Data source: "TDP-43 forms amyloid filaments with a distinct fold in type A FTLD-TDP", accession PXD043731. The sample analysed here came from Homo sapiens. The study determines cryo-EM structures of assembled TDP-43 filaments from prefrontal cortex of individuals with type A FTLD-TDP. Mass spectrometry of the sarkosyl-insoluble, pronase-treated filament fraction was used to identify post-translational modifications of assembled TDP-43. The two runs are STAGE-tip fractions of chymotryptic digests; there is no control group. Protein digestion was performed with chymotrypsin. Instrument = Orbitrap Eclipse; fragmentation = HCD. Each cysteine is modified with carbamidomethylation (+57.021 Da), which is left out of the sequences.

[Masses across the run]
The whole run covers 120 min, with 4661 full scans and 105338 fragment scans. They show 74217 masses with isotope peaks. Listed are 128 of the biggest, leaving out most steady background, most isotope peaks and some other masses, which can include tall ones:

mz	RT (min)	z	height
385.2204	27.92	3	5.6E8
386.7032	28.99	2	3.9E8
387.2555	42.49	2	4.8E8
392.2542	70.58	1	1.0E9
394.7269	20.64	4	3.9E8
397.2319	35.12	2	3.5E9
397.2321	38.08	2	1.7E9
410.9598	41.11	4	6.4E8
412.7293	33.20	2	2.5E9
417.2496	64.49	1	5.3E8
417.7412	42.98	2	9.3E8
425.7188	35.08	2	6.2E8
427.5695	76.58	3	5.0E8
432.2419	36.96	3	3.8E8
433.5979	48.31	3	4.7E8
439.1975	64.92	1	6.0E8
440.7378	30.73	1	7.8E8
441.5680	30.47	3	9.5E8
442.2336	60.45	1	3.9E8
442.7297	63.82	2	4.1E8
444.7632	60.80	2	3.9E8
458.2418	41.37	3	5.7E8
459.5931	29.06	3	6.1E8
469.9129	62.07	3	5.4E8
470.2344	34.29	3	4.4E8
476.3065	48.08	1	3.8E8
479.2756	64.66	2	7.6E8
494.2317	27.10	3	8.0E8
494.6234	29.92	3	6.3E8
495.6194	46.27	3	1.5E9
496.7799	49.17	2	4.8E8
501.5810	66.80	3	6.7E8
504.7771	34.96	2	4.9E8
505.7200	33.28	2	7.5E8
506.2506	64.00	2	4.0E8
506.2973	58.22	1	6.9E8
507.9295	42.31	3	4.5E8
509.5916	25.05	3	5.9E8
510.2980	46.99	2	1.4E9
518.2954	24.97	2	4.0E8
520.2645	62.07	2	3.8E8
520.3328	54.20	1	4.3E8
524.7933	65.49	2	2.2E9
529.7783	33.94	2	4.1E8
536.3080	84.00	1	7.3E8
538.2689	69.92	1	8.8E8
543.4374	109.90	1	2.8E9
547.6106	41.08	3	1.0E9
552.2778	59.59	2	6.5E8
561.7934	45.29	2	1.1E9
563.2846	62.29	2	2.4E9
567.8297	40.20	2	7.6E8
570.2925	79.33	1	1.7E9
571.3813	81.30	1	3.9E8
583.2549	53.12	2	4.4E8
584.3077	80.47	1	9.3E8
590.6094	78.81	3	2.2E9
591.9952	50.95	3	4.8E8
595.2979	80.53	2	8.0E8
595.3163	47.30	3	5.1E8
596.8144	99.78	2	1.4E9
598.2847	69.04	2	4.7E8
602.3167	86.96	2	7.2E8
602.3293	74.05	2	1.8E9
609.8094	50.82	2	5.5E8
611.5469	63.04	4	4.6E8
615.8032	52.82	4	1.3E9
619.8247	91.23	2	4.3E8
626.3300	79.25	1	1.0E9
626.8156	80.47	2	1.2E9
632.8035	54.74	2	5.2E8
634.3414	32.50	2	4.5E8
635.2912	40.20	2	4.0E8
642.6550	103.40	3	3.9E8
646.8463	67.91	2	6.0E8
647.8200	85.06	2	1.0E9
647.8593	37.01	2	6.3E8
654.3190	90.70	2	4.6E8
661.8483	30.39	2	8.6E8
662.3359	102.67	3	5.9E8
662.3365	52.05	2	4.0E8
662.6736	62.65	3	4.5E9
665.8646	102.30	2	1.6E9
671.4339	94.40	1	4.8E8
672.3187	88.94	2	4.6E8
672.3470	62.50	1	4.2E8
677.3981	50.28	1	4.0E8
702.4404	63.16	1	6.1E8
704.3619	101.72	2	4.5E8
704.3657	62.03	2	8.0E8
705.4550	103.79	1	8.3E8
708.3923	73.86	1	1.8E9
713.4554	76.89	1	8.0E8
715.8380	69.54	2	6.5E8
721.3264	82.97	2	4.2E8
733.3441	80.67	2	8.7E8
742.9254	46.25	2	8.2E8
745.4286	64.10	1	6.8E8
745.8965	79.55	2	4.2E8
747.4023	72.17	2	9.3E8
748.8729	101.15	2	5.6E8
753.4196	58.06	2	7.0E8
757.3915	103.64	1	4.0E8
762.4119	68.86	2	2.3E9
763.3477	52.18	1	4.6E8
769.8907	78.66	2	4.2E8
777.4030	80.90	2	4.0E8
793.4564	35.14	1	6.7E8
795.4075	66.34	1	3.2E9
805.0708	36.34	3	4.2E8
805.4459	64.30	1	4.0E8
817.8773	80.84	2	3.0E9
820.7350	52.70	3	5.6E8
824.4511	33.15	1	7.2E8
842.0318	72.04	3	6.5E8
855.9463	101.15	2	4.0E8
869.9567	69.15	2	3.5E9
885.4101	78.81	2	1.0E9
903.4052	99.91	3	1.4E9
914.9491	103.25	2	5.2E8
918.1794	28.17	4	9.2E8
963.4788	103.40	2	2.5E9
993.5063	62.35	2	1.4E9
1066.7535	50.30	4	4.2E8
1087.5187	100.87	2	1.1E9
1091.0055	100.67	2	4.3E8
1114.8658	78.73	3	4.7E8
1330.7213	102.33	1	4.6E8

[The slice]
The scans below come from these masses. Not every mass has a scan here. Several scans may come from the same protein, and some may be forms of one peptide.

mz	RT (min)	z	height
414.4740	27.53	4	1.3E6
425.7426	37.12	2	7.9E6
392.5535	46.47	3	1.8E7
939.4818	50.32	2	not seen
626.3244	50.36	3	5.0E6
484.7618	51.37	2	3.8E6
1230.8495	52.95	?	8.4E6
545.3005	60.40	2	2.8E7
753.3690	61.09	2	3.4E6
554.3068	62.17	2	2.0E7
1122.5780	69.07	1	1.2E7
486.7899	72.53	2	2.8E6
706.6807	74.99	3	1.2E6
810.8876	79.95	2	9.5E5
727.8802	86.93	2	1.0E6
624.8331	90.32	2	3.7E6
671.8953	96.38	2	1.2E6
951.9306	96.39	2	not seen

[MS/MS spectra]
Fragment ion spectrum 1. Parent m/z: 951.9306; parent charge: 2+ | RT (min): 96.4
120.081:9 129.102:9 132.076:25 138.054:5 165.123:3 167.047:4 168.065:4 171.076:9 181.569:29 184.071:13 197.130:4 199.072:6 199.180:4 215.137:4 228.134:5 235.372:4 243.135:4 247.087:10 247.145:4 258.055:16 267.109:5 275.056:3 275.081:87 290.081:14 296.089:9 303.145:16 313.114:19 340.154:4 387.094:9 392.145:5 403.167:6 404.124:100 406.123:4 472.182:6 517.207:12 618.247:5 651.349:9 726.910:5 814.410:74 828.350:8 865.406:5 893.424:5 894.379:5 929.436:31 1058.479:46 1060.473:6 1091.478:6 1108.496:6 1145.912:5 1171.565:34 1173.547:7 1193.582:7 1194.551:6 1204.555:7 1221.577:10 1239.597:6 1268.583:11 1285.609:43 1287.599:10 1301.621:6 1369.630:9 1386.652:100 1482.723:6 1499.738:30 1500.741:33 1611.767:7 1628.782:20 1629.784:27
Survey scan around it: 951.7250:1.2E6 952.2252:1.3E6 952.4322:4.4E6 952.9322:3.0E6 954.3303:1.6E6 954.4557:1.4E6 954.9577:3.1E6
Annotated peaks:
- y5, 651.349
- y6, 814.410
- y7, 929.436
- y8, 1058.479
- y9, 1171.565
- y10, 1285.609
- y11, 1386.652
- y12, 1499.738
- y13, 1628.782
- b2, 275.081
- b3, 404.124
- b4, 517.207
- y10-NH3, 1268.583
- y11-NH3, 1369.630
- y12-NH3, 1482.723
- y13-NH3, 1611.767
- b2-NH3, 258.055
- b3-NH3, 387.094
- b7-NH3, 828.350
- a2, 247.087
- internal-IT-H2O, 197.130
- internal-IT, 215.137
- internal-NL, 228.134
- internal-EI, 243.135
- internal-CE, 290.081
- internal-CEI, 403.167
- Imm-F, 120.081
- y12 13C, 1500.741
- y13 13C, 1629.784
Top hit: NCEITNLEDYRESIF - almost certain

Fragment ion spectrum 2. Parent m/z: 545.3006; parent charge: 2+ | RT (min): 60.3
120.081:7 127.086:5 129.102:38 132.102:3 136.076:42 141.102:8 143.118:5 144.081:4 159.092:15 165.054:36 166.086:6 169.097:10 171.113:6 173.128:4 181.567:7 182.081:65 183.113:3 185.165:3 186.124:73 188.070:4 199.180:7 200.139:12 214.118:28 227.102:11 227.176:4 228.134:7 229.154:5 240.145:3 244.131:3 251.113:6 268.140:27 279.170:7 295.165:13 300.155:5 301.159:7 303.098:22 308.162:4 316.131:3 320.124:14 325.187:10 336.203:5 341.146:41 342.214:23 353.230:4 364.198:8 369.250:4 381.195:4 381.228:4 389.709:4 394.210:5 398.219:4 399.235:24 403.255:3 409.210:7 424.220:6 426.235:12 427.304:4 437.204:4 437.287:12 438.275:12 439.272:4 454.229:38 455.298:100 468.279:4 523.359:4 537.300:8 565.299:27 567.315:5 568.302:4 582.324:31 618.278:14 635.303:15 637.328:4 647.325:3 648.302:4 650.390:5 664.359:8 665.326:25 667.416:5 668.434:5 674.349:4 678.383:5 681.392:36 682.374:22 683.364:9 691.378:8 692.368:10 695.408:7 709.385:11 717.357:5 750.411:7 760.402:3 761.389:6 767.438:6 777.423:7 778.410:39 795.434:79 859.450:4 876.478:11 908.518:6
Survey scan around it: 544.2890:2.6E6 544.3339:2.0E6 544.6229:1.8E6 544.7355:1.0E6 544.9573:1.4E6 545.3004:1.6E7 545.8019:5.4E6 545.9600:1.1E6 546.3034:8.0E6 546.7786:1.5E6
Annotated peaks:
- y1, 182.081
- y2, 295.165
- y3, 409.210
- y5, 635.303
- y7, 876.478
- b2, 214.118
- b3, 342.214
- b4, 455.298
- b6, 681.392
- b7, 795.434
- b7^2, 398.219
- b8, 908.518
- y5-NH3, 618.278
- y7-NH3, 859.450
- b3-NH3, 325.187
- b4-H2O, 437.287
- b4-NH3, 438.275
- b7-H2O, 777.423
- b7-NH3, 778.410
- b7-NH3^2, 389.709
- a2, 186.124
- a4, 427.304
- a7, 767.438
- internal-NI-CO, 200.139
- internal-PE, 227.102
- internal-NI, 228.134
- internal-PEN, 341.146
- internal-IPEN, 454.229
- internal-KIPE, 468.279
- Imm-Y, 136.076
Top hit: NVKIPENIY - almost certain

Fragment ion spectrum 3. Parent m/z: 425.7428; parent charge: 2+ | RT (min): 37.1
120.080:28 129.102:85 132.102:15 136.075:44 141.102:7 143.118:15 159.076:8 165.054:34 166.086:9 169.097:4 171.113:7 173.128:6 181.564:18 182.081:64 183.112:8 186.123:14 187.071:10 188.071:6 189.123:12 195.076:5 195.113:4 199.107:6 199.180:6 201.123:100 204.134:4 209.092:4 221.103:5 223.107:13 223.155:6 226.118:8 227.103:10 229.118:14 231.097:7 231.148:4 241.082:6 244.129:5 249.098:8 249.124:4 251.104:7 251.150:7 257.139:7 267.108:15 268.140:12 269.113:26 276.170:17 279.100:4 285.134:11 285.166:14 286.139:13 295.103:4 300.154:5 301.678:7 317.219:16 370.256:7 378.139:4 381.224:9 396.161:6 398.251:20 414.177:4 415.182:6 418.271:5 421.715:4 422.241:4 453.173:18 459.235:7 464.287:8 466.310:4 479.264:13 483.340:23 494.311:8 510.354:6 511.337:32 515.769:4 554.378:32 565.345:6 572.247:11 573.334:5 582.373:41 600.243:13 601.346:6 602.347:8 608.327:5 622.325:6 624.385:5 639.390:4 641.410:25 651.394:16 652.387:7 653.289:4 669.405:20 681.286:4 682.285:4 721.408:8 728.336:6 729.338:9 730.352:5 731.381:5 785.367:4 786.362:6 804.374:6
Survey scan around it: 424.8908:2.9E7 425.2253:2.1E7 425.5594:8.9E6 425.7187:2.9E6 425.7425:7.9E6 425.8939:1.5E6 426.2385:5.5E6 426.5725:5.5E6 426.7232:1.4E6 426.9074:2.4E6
Annotated peaks:
- y1, 182.081
- y2, 269.113
- b2, 285.166
- b3, 398.251
- b4, 511.337
- b5, 582.373
- b6, 669.405
- y2-H2O, 251.104
- b2-NH3, 268.140
- b3-NH3, 381.224
- b4-NH3, 494.311
- b5-NH3, 565.345
- b6-H2O, 651.394
- a3, 370.256
- a4, 483.340
- a5, 554.378
- a6, 641.410
- Imm-Y, 136.075
Top hit: QRLIASY - highly likely

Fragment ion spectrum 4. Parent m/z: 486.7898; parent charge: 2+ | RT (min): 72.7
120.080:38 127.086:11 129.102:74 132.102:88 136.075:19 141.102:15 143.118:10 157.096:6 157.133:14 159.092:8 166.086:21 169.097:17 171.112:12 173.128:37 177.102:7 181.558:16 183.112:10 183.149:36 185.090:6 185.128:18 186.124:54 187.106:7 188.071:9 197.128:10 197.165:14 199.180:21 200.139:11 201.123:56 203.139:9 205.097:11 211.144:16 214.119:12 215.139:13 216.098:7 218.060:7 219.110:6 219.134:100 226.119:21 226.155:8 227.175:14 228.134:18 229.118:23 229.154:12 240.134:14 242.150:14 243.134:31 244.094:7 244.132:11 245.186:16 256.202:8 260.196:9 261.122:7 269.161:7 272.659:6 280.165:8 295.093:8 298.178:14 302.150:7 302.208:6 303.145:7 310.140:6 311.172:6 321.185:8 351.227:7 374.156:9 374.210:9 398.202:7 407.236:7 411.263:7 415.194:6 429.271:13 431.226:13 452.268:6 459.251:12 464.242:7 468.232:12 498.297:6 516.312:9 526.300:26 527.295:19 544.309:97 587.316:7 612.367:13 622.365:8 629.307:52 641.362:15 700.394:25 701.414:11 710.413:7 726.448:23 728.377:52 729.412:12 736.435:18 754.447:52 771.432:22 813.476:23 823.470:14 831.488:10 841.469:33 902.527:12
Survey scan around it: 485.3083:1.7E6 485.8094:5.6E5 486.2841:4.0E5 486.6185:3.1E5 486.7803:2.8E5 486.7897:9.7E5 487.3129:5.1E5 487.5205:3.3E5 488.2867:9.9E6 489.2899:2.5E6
Annotated peaks:
- y1, 132.102
- y2, 219.134
- y4, 429.271
- b4, 431.226
- b5, 544.309
- b5^2, 272.659
- b6, 641.362
- b6^2, 321.185
- b7, 754.447
- y2-H2O, 201.123
- y4-H2O, 411.263
- b5-H2O, 526.300
- b7-H2O, 736.435
- b8-H2O, 823.470
- a5, 516.312
- a7, 726.448
- internal-PIS-H2O, 280.165
- internal-PIS, 298.178
Top hit: KSNTLPISL - almost certain

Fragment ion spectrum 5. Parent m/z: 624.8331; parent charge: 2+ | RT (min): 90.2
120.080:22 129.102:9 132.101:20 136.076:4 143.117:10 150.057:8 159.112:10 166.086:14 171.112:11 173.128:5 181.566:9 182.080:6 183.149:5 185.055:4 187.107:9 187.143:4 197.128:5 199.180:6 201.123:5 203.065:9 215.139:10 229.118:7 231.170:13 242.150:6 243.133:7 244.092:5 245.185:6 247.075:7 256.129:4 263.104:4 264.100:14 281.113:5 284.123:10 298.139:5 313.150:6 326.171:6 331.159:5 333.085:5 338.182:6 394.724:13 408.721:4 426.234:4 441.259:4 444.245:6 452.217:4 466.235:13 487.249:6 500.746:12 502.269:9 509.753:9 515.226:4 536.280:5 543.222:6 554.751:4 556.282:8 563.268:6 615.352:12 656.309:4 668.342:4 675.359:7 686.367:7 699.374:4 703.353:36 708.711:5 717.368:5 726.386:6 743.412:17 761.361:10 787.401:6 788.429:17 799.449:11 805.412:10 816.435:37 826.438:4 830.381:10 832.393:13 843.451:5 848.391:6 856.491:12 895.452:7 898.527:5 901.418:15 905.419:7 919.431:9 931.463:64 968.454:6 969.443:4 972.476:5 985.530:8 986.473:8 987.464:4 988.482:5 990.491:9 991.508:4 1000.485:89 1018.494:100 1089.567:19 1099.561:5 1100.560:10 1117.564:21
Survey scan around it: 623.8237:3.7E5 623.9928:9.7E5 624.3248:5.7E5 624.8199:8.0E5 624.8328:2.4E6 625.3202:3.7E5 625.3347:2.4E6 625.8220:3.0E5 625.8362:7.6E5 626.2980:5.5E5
Annotated peaks:
- y1, 132.101
- y2, 231.170
- b2, 171.112
- b4, 441.259
- b5, 556.282
- b6, 703.353
- b7, 816.435
- b7^2, 408.721
- b8, 931.463
- b8^2, 466.235
- b9, 1018.494
- b9^2, 509.753
- b10, 1117.564
- b9-H2O, 1000.485
- b9-H2O^2, 500.746
- b10-H2O, 1099.561
- a2, 143.117
- a6, 675.359
- a10, 1089.567
- internal-SV-CO, 159.112
- internal-DS-H2O, 185.055
- internal-SV, 187.107
- internal-ID-CO, 201.123
- internal-DS, 203.065
- internal-ID, 229.118
- internal-DF, 263.104
- Imm-F, 120.080
Top hit: VANRDFIDSVL - almost certain

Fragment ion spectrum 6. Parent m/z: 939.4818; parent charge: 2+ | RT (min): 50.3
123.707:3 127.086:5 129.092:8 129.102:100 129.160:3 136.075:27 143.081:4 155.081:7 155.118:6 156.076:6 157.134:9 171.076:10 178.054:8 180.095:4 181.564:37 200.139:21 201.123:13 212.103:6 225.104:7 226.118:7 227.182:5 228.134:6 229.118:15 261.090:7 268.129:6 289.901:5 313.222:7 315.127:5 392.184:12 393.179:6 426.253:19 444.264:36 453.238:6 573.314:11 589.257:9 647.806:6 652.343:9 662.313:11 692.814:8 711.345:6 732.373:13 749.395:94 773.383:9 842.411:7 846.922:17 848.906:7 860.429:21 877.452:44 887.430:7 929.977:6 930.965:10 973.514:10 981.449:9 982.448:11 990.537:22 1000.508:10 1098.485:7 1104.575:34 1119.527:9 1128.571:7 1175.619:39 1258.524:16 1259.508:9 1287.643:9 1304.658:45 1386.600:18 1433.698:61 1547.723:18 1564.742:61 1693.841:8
Annotated peaks:
- y5, 652.343
- y6, 749.395
- y7, 877.452
- y8, 990.537
- y9, 1104.575
- y10, 1175.619
- y11, 1304.658
- y12, 1433.698
- y13, 1564.742
- y14^2, 846.922
- b3, 313.222
- b4, 444.264
- b7, 773.383
- b8, 887.430
- b9, 1000.508
- b10, 1128.571
- y6-NH3, 732.373
- y7-NH3, 860.429
- y8-NH3, 973.514
- y11-NH3, 1287.643
- y13-NH3, 1547.723
- b4-H2O, 426.253
- a2, 157.134
- parent-H2O^2, 929.977
- internal-AK, 200.139
- internal-VT, 201.123
- internal-PN, 212.103
- internal-QP, 226.118
- internal-NI, 228.134
- internal-ME, 261.090
- internal-EAN, 315.127
- Imm-Y, 136.075
Top hit: LAKMEEANIQPNRVTY via the M+1 peak - almost certain

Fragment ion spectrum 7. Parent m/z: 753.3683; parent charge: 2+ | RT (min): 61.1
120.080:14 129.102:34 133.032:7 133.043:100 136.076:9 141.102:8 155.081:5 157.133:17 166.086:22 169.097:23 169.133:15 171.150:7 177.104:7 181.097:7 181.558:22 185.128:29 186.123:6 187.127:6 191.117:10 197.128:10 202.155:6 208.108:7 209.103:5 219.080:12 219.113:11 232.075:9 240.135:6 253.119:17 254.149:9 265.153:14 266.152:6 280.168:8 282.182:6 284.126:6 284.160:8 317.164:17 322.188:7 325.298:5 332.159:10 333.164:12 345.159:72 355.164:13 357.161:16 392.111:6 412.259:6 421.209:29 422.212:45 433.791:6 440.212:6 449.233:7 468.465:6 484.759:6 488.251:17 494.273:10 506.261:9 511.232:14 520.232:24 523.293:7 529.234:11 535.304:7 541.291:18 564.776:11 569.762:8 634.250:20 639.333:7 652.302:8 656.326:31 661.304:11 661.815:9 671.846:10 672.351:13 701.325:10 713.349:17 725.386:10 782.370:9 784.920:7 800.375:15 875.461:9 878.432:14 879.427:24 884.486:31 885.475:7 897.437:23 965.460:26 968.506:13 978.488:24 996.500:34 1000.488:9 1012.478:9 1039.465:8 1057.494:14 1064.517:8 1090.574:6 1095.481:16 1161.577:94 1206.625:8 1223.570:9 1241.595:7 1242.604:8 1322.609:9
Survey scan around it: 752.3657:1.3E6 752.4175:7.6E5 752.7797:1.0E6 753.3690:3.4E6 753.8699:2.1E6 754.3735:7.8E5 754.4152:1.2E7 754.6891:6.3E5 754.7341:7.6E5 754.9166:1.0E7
Annotated peaks:
- y1, 166.086
- y2, 265.153
- y4, 449.233
- y5, 506.261
- y8, 878.432
- y9, 965.460
- y10, 1064.517
- y11, 1161.577
- y12^2, 661.304
- b2, 185.128
- b3, 345.159
- b9, 1000.488
- b10, 1057.494
- b12, 1241.595
- y5-H2O, 488.251
- y12-H2O^2, 652.302
- b12-H2O, 1223.570
- b13-H2O^2, 661.815
- a2, 157.133
- a3, 317.164
- internal-PVS-H2O, 266.152
- internal-PVS, 284.160
- internal-CPV, 357.161
- internal-PVSKED, 656.326
- Imm-F, 120.080
- Imm-C(cam), 133.043
- b12 13C, 1242.604
Top hit: LACPVSKEDGPSVF - almost certain

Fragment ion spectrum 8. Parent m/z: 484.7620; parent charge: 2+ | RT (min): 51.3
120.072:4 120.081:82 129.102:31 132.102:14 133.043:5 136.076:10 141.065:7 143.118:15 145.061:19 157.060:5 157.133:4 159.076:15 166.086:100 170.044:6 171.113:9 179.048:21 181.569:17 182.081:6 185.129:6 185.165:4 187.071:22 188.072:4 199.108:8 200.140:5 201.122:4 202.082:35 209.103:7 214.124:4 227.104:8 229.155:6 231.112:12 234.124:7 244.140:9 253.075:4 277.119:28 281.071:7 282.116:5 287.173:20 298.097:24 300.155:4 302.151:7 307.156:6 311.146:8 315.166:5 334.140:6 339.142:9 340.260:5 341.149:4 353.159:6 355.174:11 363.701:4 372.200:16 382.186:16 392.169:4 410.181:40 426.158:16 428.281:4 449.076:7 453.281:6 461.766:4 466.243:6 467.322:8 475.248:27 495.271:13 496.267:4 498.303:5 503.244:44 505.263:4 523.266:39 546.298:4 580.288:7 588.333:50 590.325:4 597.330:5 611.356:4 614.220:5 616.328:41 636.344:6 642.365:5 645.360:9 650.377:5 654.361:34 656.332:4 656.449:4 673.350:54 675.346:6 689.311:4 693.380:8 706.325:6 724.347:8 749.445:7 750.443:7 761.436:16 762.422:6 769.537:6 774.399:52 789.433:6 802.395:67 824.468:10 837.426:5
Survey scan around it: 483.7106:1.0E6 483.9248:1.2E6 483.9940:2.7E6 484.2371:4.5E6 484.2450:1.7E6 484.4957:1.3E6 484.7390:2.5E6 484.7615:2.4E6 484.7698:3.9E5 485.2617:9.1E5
Annotated peaks:
- y1, 132.102
- y4, 453.281
- y6, 597.330
- y7, 654.361
- y9, 824.468
- b2, 145.061
- b3, 202.082
- b4, 315.166
- b9, 724.347
- b10, 837.426
- y7-H2O, 636.344
- y8-H2O, 749.445
- b9-H2O, 706.325
- a4, 287.173
Top hit: SGGLGGSHALL - highly likely

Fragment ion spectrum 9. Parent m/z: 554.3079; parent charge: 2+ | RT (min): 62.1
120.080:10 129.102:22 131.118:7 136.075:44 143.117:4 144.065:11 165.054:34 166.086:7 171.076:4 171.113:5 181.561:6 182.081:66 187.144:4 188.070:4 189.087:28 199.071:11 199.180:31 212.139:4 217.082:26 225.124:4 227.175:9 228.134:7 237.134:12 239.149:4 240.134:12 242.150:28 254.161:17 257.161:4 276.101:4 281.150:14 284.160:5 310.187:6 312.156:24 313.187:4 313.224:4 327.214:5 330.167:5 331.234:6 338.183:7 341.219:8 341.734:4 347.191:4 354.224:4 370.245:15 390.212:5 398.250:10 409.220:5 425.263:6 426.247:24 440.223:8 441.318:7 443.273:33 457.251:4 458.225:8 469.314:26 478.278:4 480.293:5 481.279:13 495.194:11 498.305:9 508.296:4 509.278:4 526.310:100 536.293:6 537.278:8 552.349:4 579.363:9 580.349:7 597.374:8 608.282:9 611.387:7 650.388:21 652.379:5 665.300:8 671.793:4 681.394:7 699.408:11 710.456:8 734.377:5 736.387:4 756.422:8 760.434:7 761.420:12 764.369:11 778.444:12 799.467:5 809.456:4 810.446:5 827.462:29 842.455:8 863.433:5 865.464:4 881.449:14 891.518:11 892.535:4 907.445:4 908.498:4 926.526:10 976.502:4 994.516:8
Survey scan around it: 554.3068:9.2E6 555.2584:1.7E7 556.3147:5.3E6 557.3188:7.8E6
Annotated peaks:
- y1, 182.081
- y2, 281.150
- y6, 650.388
- y7, 778.444
- y8, 891.518
- b2, 217.082
- b3, 330.167
- b4, 458.225
- b6, 699.408
- b7, 756.422
- b8, 827.462
- b9, 926.526
- y7-NH3, 761.420
- b2-H2O, 199.071
- b3-H2O, 312.156
- b6-H2O, 681.394
- b8-H2O, 809.456
- b8-NH3, 810.446
- a2, 189.087
- a8, 799.467
- internal-GAV, 228.134
- internal-LGA, 242.150
- internal-LGAV, 341.219
- internal-LQK, 370.245
- Imm-Y, 136.075
Top hit: DTLQKLGAVY - almost certain

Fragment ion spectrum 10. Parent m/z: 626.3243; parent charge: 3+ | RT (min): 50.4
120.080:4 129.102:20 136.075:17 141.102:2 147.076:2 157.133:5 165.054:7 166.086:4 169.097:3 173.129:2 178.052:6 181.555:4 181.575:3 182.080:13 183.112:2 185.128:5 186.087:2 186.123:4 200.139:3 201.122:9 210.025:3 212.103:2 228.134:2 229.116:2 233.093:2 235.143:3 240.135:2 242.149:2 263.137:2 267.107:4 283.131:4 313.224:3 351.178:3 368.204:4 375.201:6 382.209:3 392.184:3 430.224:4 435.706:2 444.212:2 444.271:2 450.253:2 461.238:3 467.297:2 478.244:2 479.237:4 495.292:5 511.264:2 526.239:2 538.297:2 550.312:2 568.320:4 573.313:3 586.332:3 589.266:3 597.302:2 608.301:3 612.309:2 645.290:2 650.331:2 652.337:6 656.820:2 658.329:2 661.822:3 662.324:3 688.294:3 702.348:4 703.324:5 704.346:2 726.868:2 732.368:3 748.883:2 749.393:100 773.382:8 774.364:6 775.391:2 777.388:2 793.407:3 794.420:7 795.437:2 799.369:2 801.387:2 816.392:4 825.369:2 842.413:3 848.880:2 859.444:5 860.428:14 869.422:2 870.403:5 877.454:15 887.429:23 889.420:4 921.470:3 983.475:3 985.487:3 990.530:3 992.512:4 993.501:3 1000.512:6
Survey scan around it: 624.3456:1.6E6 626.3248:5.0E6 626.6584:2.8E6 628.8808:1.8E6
Annotated peaks:
- y1, 182.080
- y2, 283.131
- y4, 538.297
- y5, 652.337
- y6, 749.393
- y6^2, 375.201
- y7, 877.454
- y8, 990.530
- b2, 185.128
- b3, 313.224
- b4, 444.271
- b5, 573.313
- b6, 702.348
- b7, 773.382
- b8, 887.429
- b8^2, 444.212
- b9, 1000.512
- y6-NH3, 732.368
- y7-H2O, 859.444
- y7-NH3, 860.428
- y7-H2O^2, 430.224
- y13-NH3^2, 774.364
- b8-H2O, 869.422
- b8-NH3, 870.403
- b8-NH3^2, 435.706
- b9-NH3, 983.475
- b12-NH3^2, 661.822
- a2, 157.133
- internal-VT-CO, 173.129
- internal-VT-H2O, 183.112
- internal-AN, 186.087
- internal-AK, 200.139
- internal-VT, 201.122
- internal-PN, 212.103
- internal-NI, 228.134
- internal-IQ, 242.149
- internal-PNR, 368.204
- internal-PNRVT, 568.320
- Imm-Y, 136.075
- b12-NH3^2 13C, 662.324
Top hit: LAKMEEANIQPNRVTY - almost certain

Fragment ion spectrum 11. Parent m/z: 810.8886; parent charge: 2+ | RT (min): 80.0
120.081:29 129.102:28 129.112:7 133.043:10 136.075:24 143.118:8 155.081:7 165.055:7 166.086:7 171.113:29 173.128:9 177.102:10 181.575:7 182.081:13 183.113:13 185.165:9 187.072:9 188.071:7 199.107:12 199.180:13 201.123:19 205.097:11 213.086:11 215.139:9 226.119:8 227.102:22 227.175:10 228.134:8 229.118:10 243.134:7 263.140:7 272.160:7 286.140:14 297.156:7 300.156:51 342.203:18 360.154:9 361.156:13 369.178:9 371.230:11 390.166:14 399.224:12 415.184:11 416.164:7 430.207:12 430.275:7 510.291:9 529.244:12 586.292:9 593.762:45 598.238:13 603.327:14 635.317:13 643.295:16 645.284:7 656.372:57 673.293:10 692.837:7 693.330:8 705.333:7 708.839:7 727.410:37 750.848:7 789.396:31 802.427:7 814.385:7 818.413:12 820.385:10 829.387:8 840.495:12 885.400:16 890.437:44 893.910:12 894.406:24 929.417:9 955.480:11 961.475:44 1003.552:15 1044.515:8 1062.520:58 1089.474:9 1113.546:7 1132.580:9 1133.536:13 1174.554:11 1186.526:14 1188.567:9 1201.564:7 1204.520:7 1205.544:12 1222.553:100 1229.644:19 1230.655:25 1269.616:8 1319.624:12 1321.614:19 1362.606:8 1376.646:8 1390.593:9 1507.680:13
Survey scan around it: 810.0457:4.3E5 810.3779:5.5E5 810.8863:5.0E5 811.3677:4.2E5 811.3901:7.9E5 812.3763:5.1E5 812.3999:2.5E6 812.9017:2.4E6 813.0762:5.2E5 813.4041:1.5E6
Annotated peaks:
- y4, 603.327
- y6, 789.396
- y7, 890.437
- y8, 961.475
- y9, 1062.520
- y10, 1222.553
- y11, 1321.614
- y13, 1507.680
- b2, 171.113
- b3, 300.156
- b4, 399.224
- b11, 1174.554
- y2-H2O, 243.134
- y9-H2O, 1044.515
- a2, 143.118
- a3, 272.160
- a4, 371.230
- internal-GEV, 286.140
- internal-VCT, 361.156
- Imm-C(cam), 133.043
Top hit: LGEVCTATGERWEL - almost certain

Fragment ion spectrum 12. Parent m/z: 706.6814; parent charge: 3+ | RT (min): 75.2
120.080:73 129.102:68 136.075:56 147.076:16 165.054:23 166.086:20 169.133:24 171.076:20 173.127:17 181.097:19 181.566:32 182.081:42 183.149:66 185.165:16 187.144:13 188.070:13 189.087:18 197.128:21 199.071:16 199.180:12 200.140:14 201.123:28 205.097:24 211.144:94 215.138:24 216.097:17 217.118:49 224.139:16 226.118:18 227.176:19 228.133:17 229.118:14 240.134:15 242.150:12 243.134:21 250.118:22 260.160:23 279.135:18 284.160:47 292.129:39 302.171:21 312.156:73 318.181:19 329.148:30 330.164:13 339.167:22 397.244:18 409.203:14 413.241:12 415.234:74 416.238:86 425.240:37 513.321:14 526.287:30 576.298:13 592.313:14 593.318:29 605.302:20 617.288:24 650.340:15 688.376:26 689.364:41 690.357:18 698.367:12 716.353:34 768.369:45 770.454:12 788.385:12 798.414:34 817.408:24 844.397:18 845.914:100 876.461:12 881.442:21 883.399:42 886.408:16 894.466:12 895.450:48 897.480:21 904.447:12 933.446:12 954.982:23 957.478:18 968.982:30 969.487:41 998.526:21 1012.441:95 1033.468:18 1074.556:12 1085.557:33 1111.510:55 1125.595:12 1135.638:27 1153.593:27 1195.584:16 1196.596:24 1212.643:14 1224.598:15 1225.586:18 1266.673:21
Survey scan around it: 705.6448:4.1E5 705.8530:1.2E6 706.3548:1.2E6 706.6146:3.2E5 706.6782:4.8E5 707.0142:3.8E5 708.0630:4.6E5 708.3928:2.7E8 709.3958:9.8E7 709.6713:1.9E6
Annotated peaks:
- y1, 182.081
- y2, 329.148
- y6, 798.414
- y7, 897.480
- y8, 998.526
- y9, 1085.557
- b6, 617.288
- b7, 716.353
- b8, 817.408
- b8^2, 409.203
- b9, 904.447
- b10, 1033.468
- b15^2, 788.385
- b16^2, 845.914
- b17^2, 895.450
- b18^2, 968.982
- y10-H2O, 1196.596
- b9-H2O, 886.408
- Imm-F, 120.080
- Imm-Y, 136.075
- b18^2 13C, 969.487
Top hit: TRAGACVTSESTVVRDVFY - almost certain

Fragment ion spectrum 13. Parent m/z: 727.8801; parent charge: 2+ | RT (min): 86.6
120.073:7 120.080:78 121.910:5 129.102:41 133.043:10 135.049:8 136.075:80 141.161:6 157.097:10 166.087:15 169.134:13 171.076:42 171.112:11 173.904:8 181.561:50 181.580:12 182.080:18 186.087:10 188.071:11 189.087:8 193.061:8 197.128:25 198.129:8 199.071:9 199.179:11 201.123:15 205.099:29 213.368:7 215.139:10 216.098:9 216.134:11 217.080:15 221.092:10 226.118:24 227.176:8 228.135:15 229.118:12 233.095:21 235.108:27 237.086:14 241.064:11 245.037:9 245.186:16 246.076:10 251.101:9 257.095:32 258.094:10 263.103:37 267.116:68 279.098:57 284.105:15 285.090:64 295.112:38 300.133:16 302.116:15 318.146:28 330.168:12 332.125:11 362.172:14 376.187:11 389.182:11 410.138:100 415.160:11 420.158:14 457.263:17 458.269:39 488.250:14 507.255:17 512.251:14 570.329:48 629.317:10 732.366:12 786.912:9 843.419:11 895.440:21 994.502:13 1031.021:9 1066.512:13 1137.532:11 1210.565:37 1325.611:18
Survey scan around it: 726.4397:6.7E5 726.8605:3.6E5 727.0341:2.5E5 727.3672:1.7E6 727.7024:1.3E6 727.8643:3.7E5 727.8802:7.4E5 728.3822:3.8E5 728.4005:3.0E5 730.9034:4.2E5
Annotated peaks:
- y2, 245.186
- b2, 216.134
- b5, 507.255
- b7, 732.366
- b8, 895.440
- b9, 994.502
- b11, 1210.565
- y2-H2O, 227.176
- Imm-Y, 136.075
Top hit: SKAGYPQYVSEIL - highly likely

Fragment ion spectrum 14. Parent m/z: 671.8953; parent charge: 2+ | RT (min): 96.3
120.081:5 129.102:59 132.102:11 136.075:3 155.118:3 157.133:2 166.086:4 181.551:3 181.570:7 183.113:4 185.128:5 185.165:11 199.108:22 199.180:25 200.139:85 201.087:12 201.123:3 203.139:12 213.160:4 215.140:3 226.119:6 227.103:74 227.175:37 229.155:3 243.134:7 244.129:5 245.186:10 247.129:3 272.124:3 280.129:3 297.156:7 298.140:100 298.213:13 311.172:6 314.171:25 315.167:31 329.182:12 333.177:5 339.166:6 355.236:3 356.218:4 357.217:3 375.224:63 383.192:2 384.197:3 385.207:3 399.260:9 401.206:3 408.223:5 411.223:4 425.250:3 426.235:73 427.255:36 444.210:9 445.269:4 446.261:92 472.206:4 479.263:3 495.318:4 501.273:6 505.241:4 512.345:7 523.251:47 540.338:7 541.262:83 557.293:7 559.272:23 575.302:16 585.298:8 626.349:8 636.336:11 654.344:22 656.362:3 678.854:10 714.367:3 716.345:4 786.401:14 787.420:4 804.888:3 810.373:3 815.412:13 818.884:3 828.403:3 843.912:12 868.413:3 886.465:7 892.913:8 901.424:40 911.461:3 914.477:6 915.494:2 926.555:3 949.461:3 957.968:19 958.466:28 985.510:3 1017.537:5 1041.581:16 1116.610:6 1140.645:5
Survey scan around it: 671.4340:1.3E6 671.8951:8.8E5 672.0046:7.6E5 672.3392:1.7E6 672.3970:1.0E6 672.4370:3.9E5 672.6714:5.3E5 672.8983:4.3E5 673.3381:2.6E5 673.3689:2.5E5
Annotated peaks:
- y1, 132.102
- y2, 203.139
- y9, 1017.537
- y10, 1116.610
- b2, 227.175
- b7^2, 399.260
- b8, 926.555
- b9, 1041.581
- b10, 1140.645
- y2-H2O, 185.128
- a2, 199.180
Top hit: LLVTEKLEDVAL - more likely than not

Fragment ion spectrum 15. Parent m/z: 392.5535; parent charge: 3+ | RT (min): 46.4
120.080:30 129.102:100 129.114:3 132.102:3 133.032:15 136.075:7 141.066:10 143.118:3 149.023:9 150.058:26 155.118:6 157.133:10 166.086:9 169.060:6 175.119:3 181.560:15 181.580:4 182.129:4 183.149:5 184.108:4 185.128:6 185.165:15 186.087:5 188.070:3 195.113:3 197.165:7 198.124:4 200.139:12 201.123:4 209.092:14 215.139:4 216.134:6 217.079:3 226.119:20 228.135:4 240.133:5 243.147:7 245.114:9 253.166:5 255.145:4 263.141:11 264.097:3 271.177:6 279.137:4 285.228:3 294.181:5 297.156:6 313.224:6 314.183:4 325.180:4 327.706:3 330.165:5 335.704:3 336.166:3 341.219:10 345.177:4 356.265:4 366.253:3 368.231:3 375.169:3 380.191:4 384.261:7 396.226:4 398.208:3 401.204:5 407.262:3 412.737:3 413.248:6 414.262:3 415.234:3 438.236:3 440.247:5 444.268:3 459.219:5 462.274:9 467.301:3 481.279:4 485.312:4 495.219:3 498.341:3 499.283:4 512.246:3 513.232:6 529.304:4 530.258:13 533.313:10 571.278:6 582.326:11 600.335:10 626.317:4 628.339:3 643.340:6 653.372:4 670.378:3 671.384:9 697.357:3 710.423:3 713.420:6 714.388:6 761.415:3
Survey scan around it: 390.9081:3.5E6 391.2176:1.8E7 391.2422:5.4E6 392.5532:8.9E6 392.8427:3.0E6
Annotated peaks:
- y1, 150.058
- y2, 263.141
- y4, 462.274
- y5, 533.313
- y7, 761.415
- b2, 186.087
- b3, 314.183
- b4, 415.234
- b5, 530.258
- b6, 643.340
- b7, 714.388
- b2-NH3, 169.060
- b3-NH3, 297.156
- b4-NH3, 398.208
- b5-H2O, 512.246
- b5-NH3, 513.232
- b6-NH3, 626.317
- b7-NH3, 697.357
- b8-H2O^2, 412.737
Top hit: ANKTDLAKALM - almost certain

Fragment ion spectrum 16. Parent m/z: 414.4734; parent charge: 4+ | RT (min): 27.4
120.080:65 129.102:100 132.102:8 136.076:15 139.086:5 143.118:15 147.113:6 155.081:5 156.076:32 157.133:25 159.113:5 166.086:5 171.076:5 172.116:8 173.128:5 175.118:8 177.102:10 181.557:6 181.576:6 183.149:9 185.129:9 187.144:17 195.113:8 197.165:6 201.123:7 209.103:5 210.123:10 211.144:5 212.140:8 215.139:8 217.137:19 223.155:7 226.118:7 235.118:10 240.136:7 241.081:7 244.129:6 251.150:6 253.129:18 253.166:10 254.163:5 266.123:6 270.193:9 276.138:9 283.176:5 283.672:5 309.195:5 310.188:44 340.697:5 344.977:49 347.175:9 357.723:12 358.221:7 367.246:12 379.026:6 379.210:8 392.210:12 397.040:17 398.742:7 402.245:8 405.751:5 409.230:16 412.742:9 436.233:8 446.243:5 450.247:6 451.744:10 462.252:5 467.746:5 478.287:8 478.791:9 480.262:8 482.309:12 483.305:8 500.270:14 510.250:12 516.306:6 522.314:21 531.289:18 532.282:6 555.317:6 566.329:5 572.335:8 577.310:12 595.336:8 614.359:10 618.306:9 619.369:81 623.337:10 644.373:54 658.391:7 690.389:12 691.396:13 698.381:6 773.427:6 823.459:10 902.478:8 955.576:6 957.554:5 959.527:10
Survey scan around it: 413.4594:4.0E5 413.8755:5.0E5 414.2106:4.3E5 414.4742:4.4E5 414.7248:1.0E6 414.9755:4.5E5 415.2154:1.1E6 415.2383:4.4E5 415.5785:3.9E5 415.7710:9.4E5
Annotated peaks:
- y1, 156.076
- y2, 253.129
- y3, 409.230
- y4, 522.314
- y5, 619.369
- y5^2, 310.188
- y7, 823.459
- b2, 276.138
- b3, 347.175
- b4, 446.243
- y2-H2O, 235.118
- y8-H2O^2, 467.746
- b2-CH4SO, 212.140
- b3-CH4SO, 283.176
- b9-NH3^2, 510.250
- internal-PIR, 367.246
- Imm-F, 120.080
Top hit: M[Oxidation]KAVKEEGFPIRPH - almost certain

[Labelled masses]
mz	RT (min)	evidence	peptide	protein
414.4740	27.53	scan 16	M[Oxidation]KAVKEEGFPIRPH	LRPPRC
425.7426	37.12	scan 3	QRLIASY	LRPPRC
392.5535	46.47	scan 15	ANKTDLAKALM	LRPPRC
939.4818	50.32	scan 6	LAKMEEANIQPNRVTY via the M+1 peak	LRPPRC
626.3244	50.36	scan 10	LAKMEEANIQPNRVTY	LRPPRC
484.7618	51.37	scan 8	SGGLGGSHALL	LRPPRC
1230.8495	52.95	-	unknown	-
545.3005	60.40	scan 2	NVKIPENIY	LRPPRC
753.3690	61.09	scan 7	LACPVSKEDGPSVF	LRPPRC
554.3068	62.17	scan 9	DTLQKLGAVY	LRPPRC
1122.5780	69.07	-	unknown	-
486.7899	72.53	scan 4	KSNTLPISL	LRPPRC
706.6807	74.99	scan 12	TRAGACVTSESTVVRDVFY	SELENOO
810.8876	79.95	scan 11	LGEVCTATGERWEL	SELENOO
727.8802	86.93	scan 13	SKAGYPQYVSEIL	LRPPRC
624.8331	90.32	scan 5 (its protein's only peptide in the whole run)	VANRDFIDSVL	TOM1L2 (rests on one peptide)
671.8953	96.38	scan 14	LLVTEKLEDVAL (uncertain)	LRPPRC, if the peptide is right
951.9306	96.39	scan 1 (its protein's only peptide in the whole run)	NCEITNLEDYRESIF	ANP32E (rests on one peptide)

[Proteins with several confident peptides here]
- Scans 2, 3, 4, 6, 7, 8, 9, 10, 13, 15 and 16: 10 peptides of Leucine-rich PPR motif-containing protein, mitochondrial (LRPPRC, P42704). These scans cover residues 115-125, 151-160, 185-207, 313-325, 359-372, 417-440, 529-537 and 615-623 of its 1394 residues. Scan 14 may belong here too.
- Scans 11 and 12: 2 peptides of Protein adenylyltransferase SelO, mitochondrial (SELENOO, Q9BVL4). These scans cover residues 160-173 and 214-232 of its 669 residues.